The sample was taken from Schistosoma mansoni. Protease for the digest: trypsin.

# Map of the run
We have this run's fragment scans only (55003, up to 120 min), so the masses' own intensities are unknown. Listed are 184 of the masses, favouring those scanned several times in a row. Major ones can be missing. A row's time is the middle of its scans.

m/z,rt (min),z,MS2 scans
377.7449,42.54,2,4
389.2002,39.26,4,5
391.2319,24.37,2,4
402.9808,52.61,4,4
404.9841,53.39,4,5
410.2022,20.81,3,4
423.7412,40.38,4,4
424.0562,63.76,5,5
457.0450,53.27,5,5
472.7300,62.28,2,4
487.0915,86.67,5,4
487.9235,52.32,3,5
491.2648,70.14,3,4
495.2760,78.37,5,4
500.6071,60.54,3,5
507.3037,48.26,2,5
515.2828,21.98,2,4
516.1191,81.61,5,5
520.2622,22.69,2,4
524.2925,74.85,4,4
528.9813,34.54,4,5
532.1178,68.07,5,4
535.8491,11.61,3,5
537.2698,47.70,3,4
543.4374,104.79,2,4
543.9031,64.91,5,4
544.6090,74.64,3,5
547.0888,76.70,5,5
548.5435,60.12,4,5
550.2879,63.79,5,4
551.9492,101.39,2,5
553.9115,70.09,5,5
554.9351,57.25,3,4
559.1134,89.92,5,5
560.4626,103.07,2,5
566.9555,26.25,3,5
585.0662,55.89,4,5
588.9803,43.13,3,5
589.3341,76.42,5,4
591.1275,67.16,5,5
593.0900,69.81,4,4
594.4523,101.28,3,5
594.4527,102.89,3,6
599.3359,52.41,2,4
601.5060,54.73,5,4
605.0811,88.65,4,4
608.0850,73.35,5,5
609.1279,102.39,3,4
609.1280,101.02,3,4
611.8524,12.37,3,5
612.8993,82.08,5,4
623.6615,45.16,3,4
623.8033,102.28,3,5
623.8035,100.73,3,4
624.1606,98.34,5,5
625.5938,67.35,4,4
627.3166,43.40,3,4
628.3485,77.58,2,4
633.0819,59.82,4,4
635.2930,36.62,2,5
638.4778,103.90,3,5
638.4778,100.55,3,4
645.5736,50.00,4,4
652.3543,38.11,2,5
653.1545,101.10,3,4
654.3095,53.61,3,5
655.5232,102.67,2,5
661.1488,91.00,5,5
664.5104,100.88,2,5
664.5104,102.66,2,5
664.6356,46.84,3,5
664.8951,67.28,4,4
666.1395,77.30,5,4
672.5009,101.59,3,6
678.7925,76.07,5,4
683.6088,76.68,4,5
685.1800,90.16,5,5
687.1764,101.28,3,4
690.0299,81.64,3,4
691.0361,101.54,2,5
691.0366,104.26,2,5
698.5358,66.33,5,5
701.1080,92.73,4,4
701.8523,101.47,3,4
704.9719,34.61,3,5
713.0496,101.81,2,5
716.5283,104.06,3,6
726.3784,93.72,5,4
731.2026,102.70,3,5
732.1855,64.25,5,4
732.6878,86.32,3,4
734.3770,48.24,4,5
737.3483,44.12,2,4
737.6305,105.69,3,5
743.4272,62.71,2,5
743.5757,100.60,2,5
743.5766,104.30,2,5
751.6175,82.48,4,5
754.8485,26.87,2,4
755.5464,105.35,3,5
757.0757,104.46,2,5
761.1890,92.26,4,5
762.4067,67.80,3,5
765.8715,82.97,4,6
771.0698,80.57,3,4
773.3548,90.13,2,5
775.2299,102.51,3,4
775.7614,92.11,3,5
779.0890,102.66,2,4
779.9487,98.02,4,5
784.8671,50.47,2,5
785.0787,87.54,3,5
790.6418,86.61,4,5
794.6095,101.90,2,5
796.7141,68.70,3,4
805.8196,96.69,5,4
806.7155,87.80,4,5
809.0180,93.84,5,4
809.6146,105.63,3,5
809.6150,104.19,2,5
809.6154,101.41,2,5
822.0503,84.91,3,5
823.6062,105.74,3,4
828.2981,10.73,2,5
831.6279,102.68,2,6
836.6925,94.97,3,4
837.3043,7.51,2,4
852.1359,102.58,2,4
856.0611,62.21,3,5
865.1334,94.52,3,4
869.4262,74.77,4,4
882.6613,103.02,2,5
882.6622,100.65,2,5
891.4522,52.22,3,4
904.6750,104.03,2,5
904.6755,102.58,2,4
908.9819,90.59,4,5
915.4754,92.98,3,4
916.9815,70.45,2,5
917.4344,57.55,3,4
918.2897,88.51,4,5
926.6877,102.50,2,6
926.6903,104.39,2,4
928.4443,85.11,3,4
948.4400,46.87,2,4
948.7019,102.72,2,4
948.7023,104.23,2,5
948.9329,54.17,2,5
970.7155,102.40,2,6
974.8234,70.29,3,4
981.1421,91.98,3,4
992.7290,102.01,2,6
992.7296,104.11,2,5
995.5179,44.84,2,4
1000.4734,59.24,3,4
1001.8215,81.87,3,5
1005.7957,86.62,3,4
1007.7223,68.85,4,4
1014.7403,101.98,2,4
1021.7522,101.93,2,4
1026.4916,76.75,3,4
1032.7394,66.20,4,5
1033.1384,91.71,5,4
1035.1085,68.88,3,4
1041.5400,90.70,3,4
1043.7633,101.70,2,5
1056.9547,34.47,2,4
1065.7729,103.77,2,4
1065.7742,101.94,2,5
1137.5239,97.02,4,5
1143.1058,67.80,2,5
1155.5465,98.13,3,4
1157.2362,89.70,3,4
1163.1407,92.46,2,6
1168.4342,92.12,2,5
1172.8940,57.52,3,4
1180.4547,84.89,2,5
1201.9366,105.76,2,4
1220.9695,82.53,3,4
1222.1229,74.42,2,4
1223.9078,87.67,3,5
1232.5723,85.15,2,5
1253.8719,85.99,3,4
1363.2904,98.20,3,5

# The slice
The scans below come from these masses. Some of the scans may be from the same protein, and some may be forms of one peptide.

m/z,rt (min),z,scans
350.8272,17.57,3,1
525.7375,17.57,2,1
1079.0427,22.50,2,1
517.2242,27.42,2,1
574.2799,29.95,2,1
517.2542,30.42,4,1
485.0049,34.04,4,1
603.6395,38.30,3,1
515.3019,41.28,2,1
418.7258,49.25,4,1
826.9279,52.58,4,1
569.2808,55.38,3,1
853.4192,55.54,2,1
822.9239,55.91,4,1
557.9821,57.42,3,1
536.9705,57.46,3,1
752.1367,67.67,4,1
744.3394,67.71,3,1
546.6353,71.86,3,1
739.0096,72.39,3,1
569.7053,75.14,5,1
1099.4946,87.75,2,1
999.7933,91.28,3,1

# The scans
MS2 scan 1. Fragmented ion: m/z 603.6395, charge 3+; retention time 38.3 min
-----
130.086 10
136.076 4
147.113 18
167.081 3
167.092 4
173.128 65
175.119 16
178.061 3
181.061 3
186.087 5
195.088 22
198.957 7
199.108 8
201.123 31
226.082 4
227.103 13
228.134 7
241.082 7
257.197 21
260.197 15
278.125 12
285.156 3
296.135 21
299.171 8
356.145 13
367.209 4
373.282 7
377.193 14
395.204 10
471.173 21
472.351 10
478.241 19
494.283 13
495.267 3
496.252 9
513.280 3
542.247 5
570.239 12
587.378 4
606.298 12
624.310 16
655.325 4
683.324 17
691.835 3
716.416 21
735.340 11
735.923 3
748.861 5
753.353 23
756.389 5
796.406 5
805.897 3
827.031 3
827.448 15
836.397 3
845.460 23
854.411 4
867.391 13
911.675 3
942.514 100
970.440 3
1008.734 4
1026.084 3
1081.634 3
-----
Best candidate: GHTVTQENPEEDVLLK
Reliability: high, 99%
Alternatives: none found
Interpreted peaks:
  147.113 y1
  260.197 y2
  373.282 y3
  472.351 y4
  587.378 y5
  716.416 y6
  845.460 y7
  942.514 y8
  195.088 b2
  296.135 b3
  395.204 b4
  496.252 b5
  624.310 b6
  753.353 b7
  867.391 b8
  130.086 y1-17
  827.448 y7-18
  278.125 b3-18
  377.193 b4-18
  478.241 b5-18
  606.298 b6-18
  735.340 b7-18
  167.092 a2
  367.209 a4
  173.128 int TV-28
  199.108 int PE-28
  201.123 int TV
  227.103 int PE
  356.145 int PEE
  471.173 int PEED
  570.239 int PEEDV
  683.324 int PEEDVL

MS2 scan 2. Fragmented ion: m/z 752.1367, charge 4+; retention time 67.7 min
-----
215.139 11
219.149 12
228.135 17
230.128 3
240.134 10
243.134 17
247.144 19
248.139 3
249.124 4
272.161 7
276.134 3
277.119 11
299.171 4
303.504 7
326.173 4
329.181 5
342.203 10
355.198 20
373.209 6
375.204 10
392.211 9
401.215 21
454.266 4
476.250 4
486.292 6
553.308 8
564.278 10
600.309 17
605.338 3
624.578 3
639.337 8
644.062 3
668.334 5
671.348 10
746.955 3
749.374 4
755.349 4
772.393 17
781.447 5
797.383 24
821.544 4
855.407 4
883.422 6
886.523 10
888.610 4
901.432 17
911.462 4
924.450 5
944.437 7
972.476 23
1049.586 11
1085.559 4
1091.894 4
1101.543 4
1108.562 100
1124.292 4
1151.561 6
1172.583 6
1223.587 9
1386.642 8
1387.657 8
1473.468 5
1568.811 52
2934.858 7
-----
Best candidate: SALTVQFVQGIFAEKYDPTIEDSYRK
Reliability: fairly high, 90%
Alternatives: none found
Interpreted peaks:
  553.308 y4
  668.334 y5
  797.383 y6
  1108.562 y9
  1223.587 y10
  1386.642 y11
  272.161 b3
  373.209 b4
  749.374 y12-17(2+)
  355.198 b4-18
  454.266 b5-18
  299.171 int QGI
  329.181 int TVQ
  375.204 int VQF
  476.250 int TVQF
  1387.657 y11 iso1

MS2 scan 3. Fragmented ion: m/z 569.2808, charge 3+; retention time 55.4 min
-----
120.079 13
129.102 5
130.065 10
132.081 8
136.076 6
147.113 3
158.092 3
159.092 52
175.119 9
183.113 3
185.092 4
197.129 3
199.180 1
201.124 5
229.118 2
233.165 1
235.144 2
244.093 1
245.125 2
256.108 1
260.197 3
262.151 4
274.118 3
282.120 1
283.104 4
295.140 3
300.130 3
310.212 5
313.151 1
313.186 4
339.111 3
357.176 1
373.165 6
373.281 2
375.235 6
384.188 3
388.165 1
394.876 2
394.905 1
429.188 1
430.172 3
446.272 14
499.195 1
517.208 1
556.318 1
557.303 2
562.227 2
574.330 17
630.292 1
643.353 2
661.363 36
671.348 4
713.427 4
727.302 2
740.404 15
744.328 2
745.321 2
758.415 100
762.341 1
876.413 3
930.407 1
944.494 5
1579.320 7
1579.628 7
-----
Best candidate: LDQGNFSWPSQAISR
Reliability: high, 99%
Alternatives: none found
Interpreted peaks:
  175.119 y1
  262.151 y2
  375.235 y3
  446.272 y4
  574.330 y5
  661.363 y6
  758.415 y7
  944.494 y8
  229.118 b2
  357.176 b3
  762.341 b7
  158.092 y1-17
  245.125 y2-17
  556.318 y5-18
  557.303 y5-17
  643.353 y6-18
  740.404 y7-18
  744.328 b7-18
  745.321 b7-17
  930.407 b8-18
  201.124 a2
  185.092 int PS
  244.093 int DQ
  256.108 int SW-18
  274.118 int SW
  295.140 int PSQ-18
  300.130 int QGN
  313.151 int PSQ
  313.186 int QAI
  384.188 int PSQA
  120.079 imm F
  159.092 imm W

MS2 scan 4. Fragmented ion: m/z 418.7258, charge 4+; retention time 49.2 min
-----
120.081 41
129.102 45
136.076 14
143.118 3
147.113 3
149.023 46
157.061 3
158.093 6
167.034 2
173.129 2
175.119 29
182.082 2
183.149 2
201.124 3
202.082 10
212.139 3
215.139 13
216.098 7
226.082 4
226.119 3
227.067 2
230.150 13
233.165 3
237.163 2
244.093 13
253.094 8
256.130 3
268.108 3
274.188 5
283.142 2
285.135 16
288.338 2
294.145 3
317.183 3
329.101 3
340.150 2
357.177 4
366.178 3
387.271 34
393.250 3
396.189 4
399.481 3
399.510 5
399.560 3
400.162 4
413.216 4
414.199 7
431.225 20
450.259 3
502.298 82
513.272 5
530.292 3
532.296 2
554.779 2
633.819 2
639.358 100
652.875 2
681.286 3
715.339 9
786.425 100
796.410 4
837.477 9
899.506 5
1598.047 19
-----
Best candidate: TKSNVNEIFHDLVR
Reliability: high, 99%
Alternatives: none found
Interpreted peaks:
  175.119 y1
  274.188 y2
  387.271 y3
  502.298 y4
  639.358 y5
  786.425 y6
  899.506 y7
  450.259 y7(2+)
  230.150 b2
  317.183 b3
  431.225 b4
  530.292 b5
  158.093 y1-17
  212.139 b2-18
  413.216 b4-18
  414.199 b4-17
  513.272 b5-17
  202.082 int SN
  216.098 int NE-28
  226.082 int NE-18
  244.093 int NE
  253.094 int HD
  285.135 int FH
  357.177 int NEI
  366.178 int HDL
  400.162 int FHD
  120.081 imm F

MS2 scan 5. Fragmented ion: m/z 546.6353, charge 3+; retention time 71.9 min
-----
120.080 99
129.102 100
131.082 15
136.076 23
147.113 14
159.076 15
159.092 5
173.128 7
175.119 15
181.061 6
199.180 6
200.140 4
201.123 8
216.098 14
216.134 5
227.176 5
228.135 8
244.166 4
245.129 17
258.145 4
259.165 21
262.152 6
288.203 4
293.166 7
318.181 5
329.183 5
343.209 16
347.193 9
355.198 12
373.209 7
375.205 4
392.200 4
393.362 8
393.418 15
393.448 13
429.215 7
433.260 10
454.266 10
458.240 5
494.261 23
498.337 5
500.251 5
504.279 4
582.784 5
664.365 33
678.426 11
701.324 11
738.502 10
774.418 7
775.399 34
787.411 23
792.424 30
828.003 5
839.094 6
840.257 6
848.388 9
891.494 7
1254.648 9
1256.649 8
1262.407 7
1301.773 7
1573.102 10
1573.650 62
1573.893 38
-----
Best candidate: SALTVQFVQGIFAEK
Reliability: high, 99%
Alternatives: none found
Interpreted peaks:
  147.113 y1
  347.193 y3
  494.261 y4
  664.365 y6
  792.424 y7
  891.494 y8
  159.076 b2
  373.209 b4
  129.102 y1-18
  258.145 y2-18
  329.183 y3-18
  774.418 y7-18
  775.399 y7-17
  355.198 b4-18
  454.266 b5-18
  131.082 a2
  244.166 a3
  318.181 int GIF
  375.205 int VQF
  120.080 imm F

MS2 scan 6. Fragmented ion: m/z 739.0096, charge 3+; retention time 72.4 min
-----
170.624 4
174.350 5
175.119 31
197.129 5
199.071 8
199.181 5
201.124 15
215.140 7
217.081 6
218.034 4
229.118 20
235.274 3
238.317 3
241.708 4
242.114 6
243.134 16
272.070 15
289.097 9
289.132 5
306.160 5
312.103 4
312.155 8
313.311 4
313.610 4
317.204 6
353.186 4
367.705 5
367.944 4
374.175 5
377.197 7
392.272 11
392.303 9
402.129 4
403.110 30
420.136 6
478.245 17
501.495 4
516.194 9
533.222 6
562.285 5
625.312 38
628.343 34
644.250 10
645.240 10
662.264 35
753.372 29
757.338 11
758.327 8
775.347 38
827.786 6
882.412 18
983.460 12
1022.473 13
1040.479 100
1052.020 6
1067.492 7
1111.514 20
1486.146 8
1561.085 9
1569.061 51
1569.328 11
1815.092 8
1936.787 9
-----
Best candidate: QC[+57.0215]MLEILDTAGTEQFTAMR
Reliability: high, 99%
Alternatives: none found
Interpreted peaks:
  175.119 y1
  306.160 y2
  377.197 y3
  478.245 y4
  625.312 y5
  753.372 y6
  882.412 y7
  983.460 y8
  1040.479 y9
  1111.514 y10
  289.097 b2
  420.136 b3
  533.222 b4
  662.264 b5
  775.347 b6
  289.132 y2-17
  1022.473 y9-18
  272.070 b2-17
  402.129 b3-18
  403.110 b3-17
  516.194 b4-17
  644.250 b5-18
  645.240 b5-17
  757.338 b6-18
  758.327 b6-17
  199.071 int DT-18
  201.124 int LD-28
  215.140 int LE-28
  217.081 int DT
  229.118 int LD
  243.134 int LE
  374.175 int MLE

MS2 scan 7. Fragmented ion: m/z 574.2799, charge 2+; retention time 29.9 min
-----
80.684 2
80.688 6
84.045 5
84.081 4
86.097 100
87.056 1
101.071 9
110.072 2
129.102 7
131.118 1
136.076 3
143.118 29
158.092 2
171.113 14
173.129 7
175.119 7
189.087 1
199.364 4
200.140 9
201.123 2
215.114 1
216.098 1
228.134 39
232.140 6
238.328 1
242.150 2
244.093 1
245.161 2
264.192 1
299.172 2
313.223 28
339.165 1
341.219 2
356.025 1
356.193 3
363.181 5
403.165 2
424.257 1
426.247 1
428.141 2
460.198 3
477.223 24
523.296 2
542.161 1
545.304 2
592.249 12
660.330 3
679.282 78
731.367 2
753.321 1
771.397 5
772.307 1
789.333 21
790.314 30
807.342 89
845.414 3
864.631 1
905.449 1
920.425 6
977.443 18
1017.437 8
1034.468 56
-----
Best candidate: IGGIQSDNMGR
Reliability: high, 99%
Alternatives: none found
Interpreted peaks:
  175.119 y1
  232.140 y2
  363.181 y3
  477.223 y4
  592.249 y5
  679.282 y6
  807.342 y7
  920.425 y8
  977.443 y9
  1034.468 y10
  171.113 b2
  228.134 b3
  341.219 b4
  158.092 y1-17
  215.114 y2-17
  460.198 y4-17
  789.333 y7-18
  790.314 y7-17
  1017.437 y10-17
  143.118 a2
  200.140 a3
  313.223 a4
  216.098 int QS
  242.150 int IQ
  299.172 int GIQ
  356.193 int GGIQ
  84.045 imm Q-17
  86.097 imm L/I
  87.056 imm N
  101.071 imm Q

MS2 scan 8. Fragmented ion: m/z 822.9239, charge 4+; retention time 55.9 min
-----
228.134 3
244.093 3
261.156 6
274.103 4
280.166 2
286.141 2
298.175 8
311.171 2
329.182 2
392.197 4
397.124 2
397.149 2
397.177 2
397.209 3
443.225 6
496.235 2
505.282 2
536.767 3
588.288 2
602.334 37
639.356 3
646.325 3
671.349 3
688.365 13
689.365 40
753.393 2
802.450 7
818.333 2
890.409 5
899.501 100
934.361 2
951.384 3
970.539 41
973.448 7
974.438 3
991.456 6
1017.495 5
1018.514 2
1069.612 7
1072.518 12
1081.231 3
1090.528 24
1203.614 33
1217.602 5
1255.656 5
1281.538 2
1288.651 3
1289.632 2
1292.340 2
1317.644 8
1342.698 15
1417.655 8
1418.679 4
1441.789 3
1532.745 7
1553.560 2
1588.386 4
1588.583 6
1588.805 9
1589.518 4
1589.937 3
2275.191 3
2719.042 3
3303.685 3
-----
Best candidate: AHIEHSTNTVINTNITTVSGEVAPISPLMNK
Reliability: fairly high, 90%
Alternatives: none found
Interpreted peaks:
  261.156 y2
  392.197 y3
  505.282 y4
  602.334 y5
  689.365 y6
  802.450 y7
  899.501 y8
  970.539 y9
  1069.612 y10
  1255.656 y12
  1342.698 y13
  1441.789 y14
  588.288 b5
  890.409 b8
  991.456 b9
  496.235 b9(2+)
  1090.528 b10
  1203.614 b11
  1317.644 b12
  1532.745 b14
  671.349 y6-18
  973.448 b9-18
  974.438 b9-17
  1072.518 b10-18
  536.767 b10-18(2+)
  228.134 int IN
  274.103 int SGE
  280.166 int PIS-18
  286.141 int GEV
  298.175 int PIS
  311.171 int INT-18
  329.182 int INT
  397.209 int EVAP
  443.225 int INTN
  639.356 int PISPLM

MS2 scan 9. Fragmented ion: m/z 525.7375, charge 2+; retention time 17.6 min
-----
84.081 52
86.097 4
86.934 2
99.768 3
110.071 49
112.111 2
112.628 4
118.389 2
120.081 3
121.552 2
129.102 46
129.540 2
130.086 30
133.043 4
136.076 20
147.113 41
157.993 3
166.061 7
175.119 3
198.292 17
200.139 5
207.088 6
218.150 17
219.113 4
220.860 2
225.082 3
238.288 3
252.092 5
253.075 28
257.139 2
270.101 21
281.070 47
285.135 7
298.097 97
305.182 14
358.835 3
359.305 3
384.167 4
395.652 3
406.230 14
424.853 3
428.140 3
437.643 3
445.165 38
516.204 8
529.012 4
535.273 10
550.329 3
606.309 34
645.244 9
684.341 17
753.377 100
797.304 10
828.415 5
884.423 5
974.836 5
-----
Best candidate: C[+57.0215]HFAETSAK
Reliability: high, 99%
Alternatives: none found
Interpreted peaks:
  147.113 y1
  218.150 y2
  305.182 y3
  406.230 y4
  535.273 y5
  606.309 y6
  753.377 y7
  298.097 b2
  445.165 b3
  516.204 b4
  645.244 b5
  129.102 y1-18
  130.086 y1-17
  200.139 y2-18
  133.043 a1
  270.101 a2
  219.113 int FA
  257.139 int HF-28
  285.135 int HF
  84.081 imm K-17
  110.071 imm H
  120.081 imm F

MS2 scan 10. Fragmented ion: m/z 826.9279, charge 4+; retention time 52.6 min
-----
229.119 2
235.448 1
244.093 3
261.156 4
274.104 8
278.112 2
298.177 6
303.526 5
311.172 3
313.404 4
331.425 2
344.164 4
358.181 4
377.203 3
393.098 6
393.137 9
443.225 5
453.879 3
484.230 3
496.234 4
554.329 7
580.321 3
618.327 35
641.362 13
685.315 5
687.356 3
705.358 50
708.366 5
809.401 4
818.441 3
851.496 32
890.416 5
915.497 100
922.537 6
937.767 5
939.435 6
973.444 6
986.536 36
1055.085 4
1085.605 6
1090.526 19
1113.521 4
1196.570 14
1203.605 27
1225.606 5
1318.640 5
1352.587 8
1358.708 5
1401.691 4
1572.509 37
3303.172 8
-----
Against scan 8, this peptide measures about 16.02 Da heavier. Shared peaks include that scan's b8, b9(2+), b10, b11 and y2. Moved by the same mass: that scan's y8 to 915.497, y9 to 986.536, y10 to 1085.605, y13 to 1358.708.
Best candidate: AHIEHSTNTVINTNITTVSGEVAPISPLM[+15.9949]NK
Reliability: fairly high, 90%
Alternatives: none found
Interpreted peaks:
  261.156 y2
  618.327 y5
  705.358 y6
  818.441 y7
  915.497 y8
  986.536 y9
  1085.605 y10
  1358.708 y13
  890.416 b8
  496.234 b9(2+)
  1090.526 b10
  1203.605 b11
  554.329 y5-64
  641.362 y6-64
  687.356 y6-18
  851.496 y8-64
  922.537 y9-64
  973.444 b9-18
  1401.691 b13-17
  229.119 int EV
  274.104 int SGE
  298.177 int PIS
  358.181 int PLM[+15.9949]
  443.225 int INTN

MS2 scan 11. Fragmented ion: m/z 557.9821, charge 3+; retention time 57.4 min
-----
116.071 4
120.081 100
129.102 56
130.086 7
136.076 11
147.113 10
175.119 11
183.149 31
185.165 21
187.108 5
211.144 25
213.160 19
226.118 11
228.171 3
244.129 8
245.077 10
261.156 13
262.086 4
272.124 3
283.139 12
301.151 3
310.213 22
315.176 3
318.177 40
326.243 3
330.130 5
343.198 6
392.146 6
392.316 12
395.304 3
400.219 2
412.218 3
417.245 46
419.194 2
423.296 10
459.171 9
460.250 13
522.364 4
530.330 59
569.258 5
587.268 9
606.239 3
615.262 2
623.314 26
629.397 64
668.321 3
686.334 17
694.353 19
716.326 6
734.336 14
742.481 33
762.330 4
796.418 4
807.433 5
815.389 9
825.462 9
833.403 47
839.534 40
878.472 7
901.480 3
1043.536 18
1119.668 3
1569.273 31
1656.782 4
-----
Best candidate: VKDVDEFPLVLVGNK
Reliability: high, 99%
Alternatives: none found
Interpreted peaks:
  147.113 y1
  261.156 y2
  318.177 y3
  417.245 y4
  530.330 y5
  629.397 y6
  742.481 y7
  839.534 y8
  228.171 b2
  343.198 b3
  686.334 b6
  833.403 b7
  1043.536 b9
  129.102 y1-18
  130.086 y1-17
  244.129 y2-17
  301.151 y3-17
  400.219 y4-17
  211.144 b2-17
  668.321 b6-18
  815.389 b7-18
  245.077 int DE
  310.213 int PLV
  326.243 int LVL
  330.130 int DVD
  392.146 int DEF
  423.296 int PLVL
  459.171 int DVDE
  522.364 int PLVLV
  120.081 imm F
Further peaks fit a co-eluting peptide: VINEPTAAALAYGLDR [z=3] - y1 175.119, b2 213.160, y4 460.250, y5 623.314, y6 694.353, b8 796.418, y7 807.433, y8 878.472

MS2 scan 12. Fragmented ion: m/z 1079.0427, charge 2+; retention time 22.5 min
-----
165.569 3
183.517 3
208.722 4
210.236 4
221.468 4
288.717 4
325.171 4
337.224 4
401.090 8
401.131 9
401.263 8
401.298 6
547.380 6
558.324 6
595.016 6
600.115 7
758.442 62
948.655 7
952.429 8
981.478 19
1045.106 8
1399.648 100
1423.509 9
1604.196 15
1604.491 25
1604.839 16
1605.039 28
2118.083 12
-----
Best candidate: none found

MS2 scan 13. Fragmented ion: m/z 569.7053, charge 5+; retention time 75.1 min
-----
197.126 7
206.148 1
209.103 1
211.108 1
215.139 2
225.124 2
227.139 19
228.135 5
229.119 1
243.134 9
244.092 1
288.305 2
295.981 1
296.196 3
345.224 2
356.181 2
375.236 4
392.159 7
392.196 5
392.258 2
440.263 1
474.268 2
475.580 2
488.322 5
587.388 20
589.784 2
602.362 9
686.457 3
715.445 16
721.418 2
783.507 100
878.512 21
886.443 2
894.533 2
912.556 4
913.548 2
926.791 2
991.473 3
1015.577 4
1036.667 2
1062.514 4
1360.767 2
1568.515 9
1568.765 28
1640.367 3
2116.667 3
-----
Best candidate: AIVQIDGAPFRQWFEAHYLKELGR
Reliability: fairly high, 90%
Alternatives: none found
Interpreted peaks:
  345.224 y3
  474.268 y4
  602.362 y5
  715.445 y6
  878.512 y7
  1015.577 y8

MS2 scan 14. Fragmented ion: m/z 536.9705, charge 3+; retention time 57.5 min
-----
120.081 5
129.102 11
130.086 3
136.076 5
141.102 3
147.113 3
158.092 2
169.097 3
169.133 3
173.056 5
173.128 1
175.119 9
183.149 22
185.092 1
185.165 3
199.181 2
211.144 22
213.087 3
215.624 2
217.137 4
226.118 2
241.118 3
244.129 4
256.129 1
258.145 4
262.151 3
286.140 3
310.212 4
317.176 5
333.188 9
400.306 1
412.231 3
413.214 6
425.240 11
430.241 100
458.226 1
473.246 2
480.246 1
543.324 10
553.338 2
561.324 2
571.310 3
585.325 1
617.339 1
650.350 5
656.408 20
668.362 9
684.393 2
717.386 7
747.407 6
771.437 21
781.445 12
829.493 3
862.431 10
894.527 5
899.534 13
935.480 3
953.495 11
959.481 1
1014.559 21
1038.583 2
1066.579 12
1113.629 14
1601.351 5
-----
Best candidate: DGLPLVDKDLIPASR
Reliability: high, 99%
Alternatives: none found
Interpreted peaks:
  175.119 y1
  262.151 y2
  333.188 y3
  430.241 y4
  215.624 y4(2+)
  543.324 y5
  656.408 y6
  771.437 y7
  899.534 y8
  1014.559 y9
  1113.629 y10
  173.056 b2
  286.140 b3
  953.495 b9
  1066.579 b10
  158.092 y1-17
  412.231 y4-18
  413.214 y4-17
  935.480 b9-18
  258.145 a3
  1038.583 a10
  141.102 int PA-28
  169.097 int PA
  183.149 int LP-28
  211.144 int LP
  244.129 int DK
  256.129 int PAS
  310.212 int PLV
  425.240 int PLVD
  458.226 int VDKD
  553.338 int PLVDK
  668.362 int PLVDKD

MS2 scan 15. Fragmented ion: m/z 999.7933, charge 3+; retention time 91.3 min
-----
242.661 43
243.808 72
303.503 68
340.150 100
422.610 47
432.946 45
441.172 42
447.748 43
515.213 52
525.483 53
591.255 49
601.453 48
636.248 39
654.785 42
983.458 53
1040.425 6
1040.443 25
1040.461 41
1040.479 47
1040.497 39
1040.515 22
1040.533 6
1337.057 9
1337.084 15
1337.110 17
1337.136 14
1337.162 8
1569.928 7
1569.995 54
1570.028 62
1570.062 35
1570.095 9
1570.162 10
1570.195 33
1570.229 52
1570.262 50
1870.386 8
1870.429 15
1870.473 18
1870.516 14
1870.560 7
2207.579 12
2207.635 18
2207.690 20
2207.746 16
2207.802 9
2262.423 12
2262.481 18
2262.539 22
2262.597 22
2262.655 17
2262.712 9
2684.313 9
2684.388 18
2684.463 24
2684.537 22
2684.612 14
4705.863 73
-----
Best candidate: [-17.0265]-QVEIDSQQC[+57.0215]MLEILDTAGTEQFTAMR
Reliability: low, 60%
Alternatives: none found
Interpreted peaks:
  983.458 y8
  1040.479 y9
  340.150 b3

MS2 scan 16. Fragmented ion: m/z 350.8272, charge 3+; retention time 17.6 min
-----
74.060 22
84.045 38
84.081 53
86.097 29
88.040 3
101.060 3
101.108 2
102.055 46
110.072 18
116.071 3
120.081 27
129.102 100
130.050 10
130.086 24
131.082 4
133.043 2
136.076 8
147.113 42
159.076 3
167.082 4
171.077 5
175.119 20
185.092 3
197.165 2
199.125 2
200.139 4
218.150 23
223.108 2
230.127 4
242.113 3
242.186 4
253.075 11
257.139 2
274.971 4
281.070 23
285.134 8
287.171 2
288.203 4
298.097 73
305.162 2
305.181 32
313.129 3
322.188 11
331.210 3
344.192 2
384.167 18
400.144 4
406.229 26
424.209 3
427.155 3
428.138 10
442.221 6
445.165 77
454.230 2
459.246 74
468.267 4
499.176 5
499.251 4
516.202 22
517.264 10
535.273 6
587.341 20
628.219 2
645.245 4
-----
The same neutral mass as scan 9, at another charge and at about the same time. The peaks in common include that scan's b3, b4, b5, y1, y2, y3, y4 and y5.
Best candidate: C[+57.0215]HFAETSAK
Reliability: high, 99%
Alternatives: none found
Interpreted peaks:
  147.113 y1
  74.060 y1(2+)
  218.150 y2
  305.181 y3
  406.229 y4
  535.273 y5
  298.097 b2
  445.165 b3
  516.202 b4
  645.245 b5
  129.102 y1-18
  130.086 y1-17
  200.139 y2-18
  287.171 y3-18
  517.264 y5-18
  427.155 b3-18
  133.043 a1
  131.082 int SA-28
  159.076 int SA
  257.139 int HF-28
  285.134 int HF
  84.045 imm E-18
  84.081 imm K-17
  101.108 imm K
  102.055 imm E
  110.072 imm H
  120.081 imm F

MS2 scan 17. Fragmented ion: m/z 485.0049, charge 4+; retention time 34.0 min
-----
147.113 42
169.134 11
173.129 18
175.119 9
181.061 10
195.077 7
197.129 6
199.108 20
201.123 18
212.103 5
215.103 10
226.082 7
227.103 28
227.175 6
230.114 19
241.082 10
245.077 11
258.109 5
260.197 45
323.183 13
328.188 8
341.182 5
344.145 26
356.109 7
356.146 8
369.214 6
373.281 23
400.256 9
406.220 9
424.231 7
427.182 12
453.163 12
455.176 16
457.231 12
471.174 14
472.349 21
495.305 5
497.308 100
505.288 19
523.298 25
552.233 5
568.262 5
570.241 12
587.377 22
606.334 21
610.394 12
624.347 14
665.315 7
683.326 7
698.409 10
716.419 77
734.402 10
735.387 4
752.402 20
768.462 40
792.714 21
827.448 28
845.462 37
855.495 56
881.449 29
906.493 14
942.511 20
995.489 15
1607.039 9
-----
Relative to scan 1, the neutral mass is about 128.09 Da heavier. Recurring here: scan 1's y1, y2, y3, y4, y5, y6, y7 and y8. Moved by the same mass: scan 1's b2 to 323.183 (b3 here), b3 to 424.231 (b4 here), b4 to 523.298 (b5 here), b5 to 624.347 (b6 here), b6 to 752.402 (b7 here).
Best candidate: KGHTVTQENPEEDVLLK
Reliability: high, 99%
Alternatives: none found
Interpreted peaks:
  147.113 y1
  260.197 y2
  373.281 y3
  472.349 y4
  587.377 y5
  716.419 y6
  845.462 y7
  942.511 y8
  323.183 b3
  424.231 b4
  523.298 b5
  624.347 b6
  752.402 b7
  881.449 b8
  995.489 b9
  698.409 y6-18
  827.448 y7-18
  406.220 b4-18
  505.288 b5-18
  606.334 b6-18
  734.402 b7-18
  495.305 a5
  199.108 int PE-28
  212.103 int NP
  215.103 int DV
  227.103 int PE
  227.175 int LL
  230.114 int TQ
  245.077 int ED
  258.109 int QE
  328.188 int DVL
  344.145 int EDV
  356.146 int PEE
  457.231 int EDVL
  471.174 int PEED
  570.241 int PEEDV
  683.326 int PEEDVL
Further peaks fit a co-eluting peptide: ISGTLPPVGK [z=2] - b2 201.123, y4 400.256, y5 497.308, y6 610.394, y8 768.462, y9 855.495

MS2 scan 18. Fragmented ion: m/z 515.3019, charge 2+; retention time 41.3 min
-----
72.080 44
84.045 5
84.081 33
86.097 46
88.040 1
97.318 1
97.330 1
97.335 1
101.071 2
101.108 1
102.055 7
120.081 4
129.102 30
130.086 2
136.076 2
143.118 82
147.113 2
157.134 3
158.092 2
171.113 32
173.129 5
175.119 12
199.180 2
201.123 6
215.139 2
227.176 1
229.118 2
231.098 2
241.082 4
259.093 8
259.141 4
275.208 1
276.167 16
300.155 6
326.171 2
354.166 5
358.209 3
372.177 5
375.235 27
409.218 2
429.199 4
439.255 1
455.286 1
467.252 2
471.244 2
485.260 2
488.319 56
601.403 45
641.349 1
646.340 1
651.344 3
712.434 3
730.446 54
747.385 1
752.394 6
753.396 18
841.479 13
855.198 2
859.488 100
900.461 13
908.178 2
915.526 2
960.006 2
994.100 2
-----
Best candidate: AVEEILVTR
Reliability: high, 99%
Alternatives: none found
Interpreted peaks:
  175.119 y1
  276.167 y2
  375.235 y3
  488.319 y4
  601.403 y5
  730.446 y6
  859.488 y7
  171.113 b2
  300.155 b3
  429.199 b4
  158.092 y1-17
  259.141 y2-17
  358.209 y3-17
  712.434 y6-18
  841.479 y7-18
  143.118 a2
  173.129 int VT-28
  199.180 int IL-28
  201.123 int VT
  227.176 int IL
  229.118 int VE
  231.098 int EE-28
  241.082 int EE-18
  259.093 int EE
  354.166 int EEI-18
  372.177 int EEI
  455.286 int EILV
  471.244 int VEEI
  485.260 int EEIL
  72.080 imm V
  84.045 imm E-18
  86.097 imm L/I
  102.055 imm E

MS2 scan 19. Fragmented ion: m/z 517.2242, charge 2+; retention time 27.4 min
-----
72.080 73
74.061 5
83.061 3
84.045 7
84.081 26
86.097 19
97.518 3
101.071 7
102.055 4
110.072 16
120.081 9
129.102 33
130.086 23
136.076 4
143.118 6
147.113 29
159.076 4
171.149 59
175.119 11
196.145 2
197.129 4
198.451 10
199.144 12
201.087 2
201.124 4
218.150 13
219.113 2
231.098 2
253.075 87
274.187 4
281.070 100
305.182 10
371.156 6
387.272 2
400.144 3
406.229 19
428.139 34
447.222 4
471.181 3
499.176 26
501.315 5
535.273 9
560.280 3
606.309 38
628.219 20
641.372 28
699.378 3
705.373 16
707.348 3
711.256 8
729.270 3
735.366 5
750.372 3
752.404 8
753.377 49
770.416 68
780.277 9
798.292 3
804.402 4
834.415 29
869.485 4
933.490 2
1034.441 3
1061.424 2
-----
Compared with scan 16, the neutral mass is about 17.03 Da lighter. The peaks in common include scan 16's y1, y2, y3, y4 and y5. Shifted by that mass: scan 16's b2 to 281.070, b3 to 428.139, b4 to 499.176, b5 to 628.219.
Best candidate: C[+39.9949]HFAETSAK
Reliability: medium, 75%
Alternatives: none found
Interpreted peaks:
  147.113 y1
  218.150 y2
  305.182 y3
  406.229 y4
  535.273 y5
  606.309 y6
  753.377 y7
  281.070 b2
  428.139 b3
  499.176 b4
  628.219 b5
  729.270 b6
  129.102 y1-18
  130.086 y1-17
  201.124 y2-17
  735.366 y7-18
  711.256 b6-18
  798.292 b7-18
  253.075 a2
  400.144 a3
  471.181 a4
  159.076 int SA
  201.087 int AE
  219.113 int FA
  231.098 int ET
  74.061 imm T
  84.045 imm E-18
  84.081 imm K-17
  102.055 imm E
  110.072 imm H
  120.081 imm F

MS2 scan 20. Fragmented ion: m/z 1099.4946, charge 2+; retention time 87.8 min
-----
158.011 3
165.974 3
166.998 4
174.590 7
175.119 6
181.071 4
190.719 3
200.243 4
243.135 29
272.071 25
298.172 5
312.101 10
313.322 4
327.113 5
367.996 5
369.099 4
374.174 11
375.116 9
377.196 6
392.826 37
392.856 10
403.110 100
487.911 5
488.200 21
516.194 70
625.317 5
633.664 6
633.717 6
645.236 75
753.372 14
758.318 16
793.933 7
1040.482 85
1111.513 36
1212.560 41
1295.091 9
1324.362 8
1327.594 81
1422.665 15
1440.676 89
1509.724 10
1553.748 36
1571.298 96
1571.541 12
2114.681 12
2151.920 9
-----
Against scan 6, this peptide measures about 17.03 Da lighter. Shared peaks include that scan's y1, y3, y5, y6, y9 and y10. Moved by the same mass: that scan's b2 to 272.071, b3 to 403.110, b4 to 516.194, b5 to 645.236, b6 to 758.318.
Best candidate: [-17.0265]-QC[+57.0215]MLEILDTAGTEQFTAMR
Reliability: fairly high, 90%
Alternatives: none found
Interpreted peaks:
  175.119 y1
  377.196 y3
  625.317 y5
  753.372 y6
  1040.482 y9
  1111.513 y10
  1212.560 y11
  1327.594 y12
  1440.676 y13
  1553.748 y14
  272.071 b2
  403.110 b3
  516.194 b4
  645.236 b5
  758.318 b6
  1422.665 y13-18
  375.116 a3
  488.200 a4
  243.135 int LE
  374.174 int MLE

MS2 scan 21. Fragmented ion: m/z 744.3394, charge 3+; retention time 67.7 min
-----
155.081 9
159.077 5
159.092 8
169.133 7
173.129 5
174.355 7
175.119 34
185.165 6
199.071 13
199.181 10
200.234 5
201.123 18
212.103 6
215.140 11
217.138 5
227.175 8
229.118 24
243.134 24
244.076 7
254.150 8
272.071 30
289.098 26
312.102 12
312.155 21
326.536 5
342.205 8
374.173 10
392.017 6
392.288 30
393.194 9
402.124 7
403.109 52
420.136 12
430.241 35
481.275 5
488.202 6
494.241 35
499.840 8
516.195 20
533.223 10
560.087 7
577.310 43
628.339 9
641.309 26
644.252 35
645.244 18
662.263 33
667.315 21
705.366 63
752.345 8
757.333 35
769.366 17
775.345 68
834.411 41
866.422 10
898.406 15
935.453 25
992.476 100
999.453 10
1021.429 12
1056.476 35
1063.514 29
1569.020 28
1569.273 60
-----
Compared with scan 6, the neutral mass is about 15.99 Da heavier. Shared peaks include scan 6's b2, b3, b4, b5, b6 and y1. Moved by the same mass: that scan's y3 to 393.194, y4 to 494.241, y5 to 641.309, y6 to 769.366, y7 to 898.406.
Best candidate: QC[+57.0215]MLEILDTAGTEQFTAM[+15.9949]R
Reliability: fairly high, 90%
Alternatives: none found
Interpreted peaks:
  175.119 y1
  393.194 y3
  494.241 y4
  641.309 y5
  769.366 y6
  898.406 y7
  999.453 y8
  1056.476 y9
  289.098 b2
  420.136 b3
  533.223 b4
  662.263 b5
  775.345 b6
  430.241 y4-64
  577.310 y5-64
  312.155 y5-18(2+)
  705.366 y6-64
  752.345 y6-17
  834.411 y7-64
  935.453 y8-64
  992.476 y9-64
  1063.514 y10-64
  272.071 b2-17
  402.124 b3-18
  403.109 b3-17
  516.195 b4-17
  644.252 b5-18
  645.244 b5-17
  757.333 b6-18
  159.077 int GT
  199.181 int IL-28
  201.123 int LD-28
  215.140 int LE-28
  227.175 int IL
  229.118 int LD
  243.134 int LE
  342.205 int ILD
  374.173 int MLE

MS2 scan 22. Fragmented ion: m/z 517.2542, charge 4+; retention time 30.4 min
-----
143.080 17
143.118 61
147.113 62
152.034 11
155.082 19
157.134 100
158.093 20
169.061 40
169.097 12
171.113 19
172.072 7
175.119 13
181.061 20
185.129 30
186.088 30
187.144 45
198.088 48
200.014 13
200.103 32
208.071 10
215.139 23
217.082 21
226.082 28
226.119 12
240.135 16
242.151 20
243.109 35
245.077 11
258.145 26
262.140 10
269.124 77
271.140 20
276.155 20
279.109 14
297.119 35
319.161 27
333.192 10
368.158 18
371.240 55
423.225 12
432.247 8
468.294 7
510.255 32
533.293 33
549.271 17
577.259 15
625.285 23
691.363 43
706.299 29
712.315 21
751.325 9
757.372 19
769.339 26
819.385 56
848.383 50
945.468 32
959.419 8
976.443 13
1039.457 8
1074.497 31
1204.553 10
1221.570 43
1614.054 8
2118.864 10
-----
Best candidate: none found

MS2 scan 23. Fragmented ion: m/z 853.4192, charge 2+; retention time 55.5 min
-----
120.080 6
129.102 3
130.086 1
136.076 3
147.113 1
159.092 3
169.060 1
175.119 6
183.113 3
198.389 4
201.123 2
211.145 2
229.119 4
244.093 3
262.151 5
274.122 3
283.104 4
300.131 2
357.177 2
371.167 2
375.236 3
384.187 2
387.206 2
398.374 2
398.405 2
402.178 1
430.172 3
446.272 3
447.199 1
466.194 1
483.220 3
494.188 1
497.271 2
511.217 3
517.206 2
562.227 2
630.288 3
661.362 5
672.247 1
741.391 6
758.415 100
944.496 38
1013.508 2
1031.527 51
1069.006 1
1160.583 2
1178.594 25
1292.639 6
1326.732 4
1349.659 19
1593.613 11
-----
Same neutral mass as scan 3, at another charge and at about the same time. Shared peaks include that scan's b3, y1, y2, y3, y4, y6, y7 and y8.
Best candidate: LDQGNFSWPSQAISR
Reliability: high, 99%
Alternatives: none found
Interpreted peaks:
  175.119 y1
  262.151 y2
  375.236 y3
  446.272 y4
  661.362 y6
  758.415 y7
  944.496 y8
  1031.527 y9
  1178.594 y10
  1292.639 y11
  1349.659 y12
  229.119 b2
  357.177 b3
  741.391 y7-17
  1013.508 y9-18
  1160.583 y10-18
  511.217 b5-17
  201.123 a2
  244.093 int DQ
  300.131 int QGN
  384.187 int PSQA
  447.199 int QGNF
  497.271 int PSQAI
  120.080 imm F
  159.092 imm W

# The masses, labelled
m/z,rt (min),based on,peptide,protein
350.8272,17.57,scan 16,C[+57.0215]HFAETSAK,small monomeric GTPase (G4VFV4)
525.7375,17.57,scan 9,C[+57.0215]HFAETSAK,small monomeric GTPase (G4VFV4)
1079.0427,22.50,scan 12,unknown,-
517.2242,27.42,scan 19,C[+39.9949]HFAETSAK (uncertain),"small monomeric GTPase (G4VFV4), if the peptide is right"
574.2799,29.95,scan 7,IGGIQSDNMGR,Arp2/3 complex 34 kDa subunit (G4VMP1)
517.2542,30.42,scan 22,unknown,-
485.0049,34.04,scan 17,KGHTVTQENPEEDVLLK,40S ribosomal protein S8 (A0A5K4FBY9)
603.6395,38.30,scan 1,GHTVTQENPEEDVLLK,40S ribosomal protein S8 (A0A5K4FBY9)
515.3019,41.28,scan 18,AVEEILVTR,Arp2/3 complex 34 kDa subunit (G4VMP1)
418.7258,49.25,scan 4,TKSNVNEIFHDLVR,small monomeric GTPase (G4VFV4)
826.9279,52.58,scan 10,AHIEHSTNTVINTNITTVSGEVAPISPLM[+15.9949]NK,Arp2/3 complex 34 kDa subunit (G4VMP1)
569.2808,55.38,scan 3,LDQGNFSWPSQAISR,40S ribosomal protein S8 (A0A5K4FBY9)
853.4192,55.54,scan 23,LDQGNFSWPSQAISR,40S ribosomal protein S8 (A0A5K4FBY9)
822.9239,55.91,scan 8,AHIEHSTNTVINTNITTVSGEVAPISPLMNK,Arp2/3 complex 34 kDa subunit (G4VMP1)
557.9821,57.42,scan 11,VKDVDEFPLVLVGNK,small monomeric GTPase (G4VFV4)
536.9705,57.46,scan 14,DGLPLVDKDLIPASR,"NADH dehydrogenase [ubiquinone] 1 beta subcomplex subunit 11, mitochondrial (G4LZR0)"
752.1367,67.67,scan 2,SALTVQFVQGIFAEKYDPTIEDSYRK,small monomeric GTPase (G4VFV4)
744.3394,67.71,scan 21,QC[+57.0215]MLEILDTAGTEQFTAM[+15.9949]R,small monomeric GTPase (G4VFV4)
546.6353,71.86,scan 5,SALTVQFVQGIFAEK,small monomeric GTPase (G4VFV4)
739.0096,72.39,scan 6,QC[+57.0215]MLEILDTAGTEQFTAMR,small monomeric GTPase (G4VFV4)
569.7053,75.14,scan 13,AIVQIDGAPFRQWFEAHYLKELGR,40S ribosomal protein S8 (A0A5K4FBY9)
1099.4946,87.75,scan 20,[-17.0265]-QC[+57.0215]MLEILDTAGTEQFTAMR,small monomeric GTPase (G4VFV4)
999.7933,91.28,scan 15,[-17.0265]-QVEIDSQQC[+57.0215]MLEILDTAGTEQFTAMR (uncertain),"small monomeric GTPase (G4VFV4), if the peptide is right"

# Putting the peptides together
- Scans 1, 3, 13, 17 and 23: 4 peptides of 40S ribosomal protein S8 (A0A5K4FBY9). These scans cover residues 3-17, 43-66 and 73-89 of its 123 residues.
- Scans 2, 4, 5, 6, 9, 11, 16, 20 and 21: 6 peptides of small monomeric GTPase (G4VFV4). These scans cover residues 17-42, 50-68, 103-117 and 140-162 of its 184 residues. Scans 15 and 19 may belong here too.
- Scans 7, 8, 10 and 18: 3 peptides of Arp2/3 complex 34 kDa subunit (G4VMP1). These scans cover residues 10-18 and 283-324 of its 329 residues.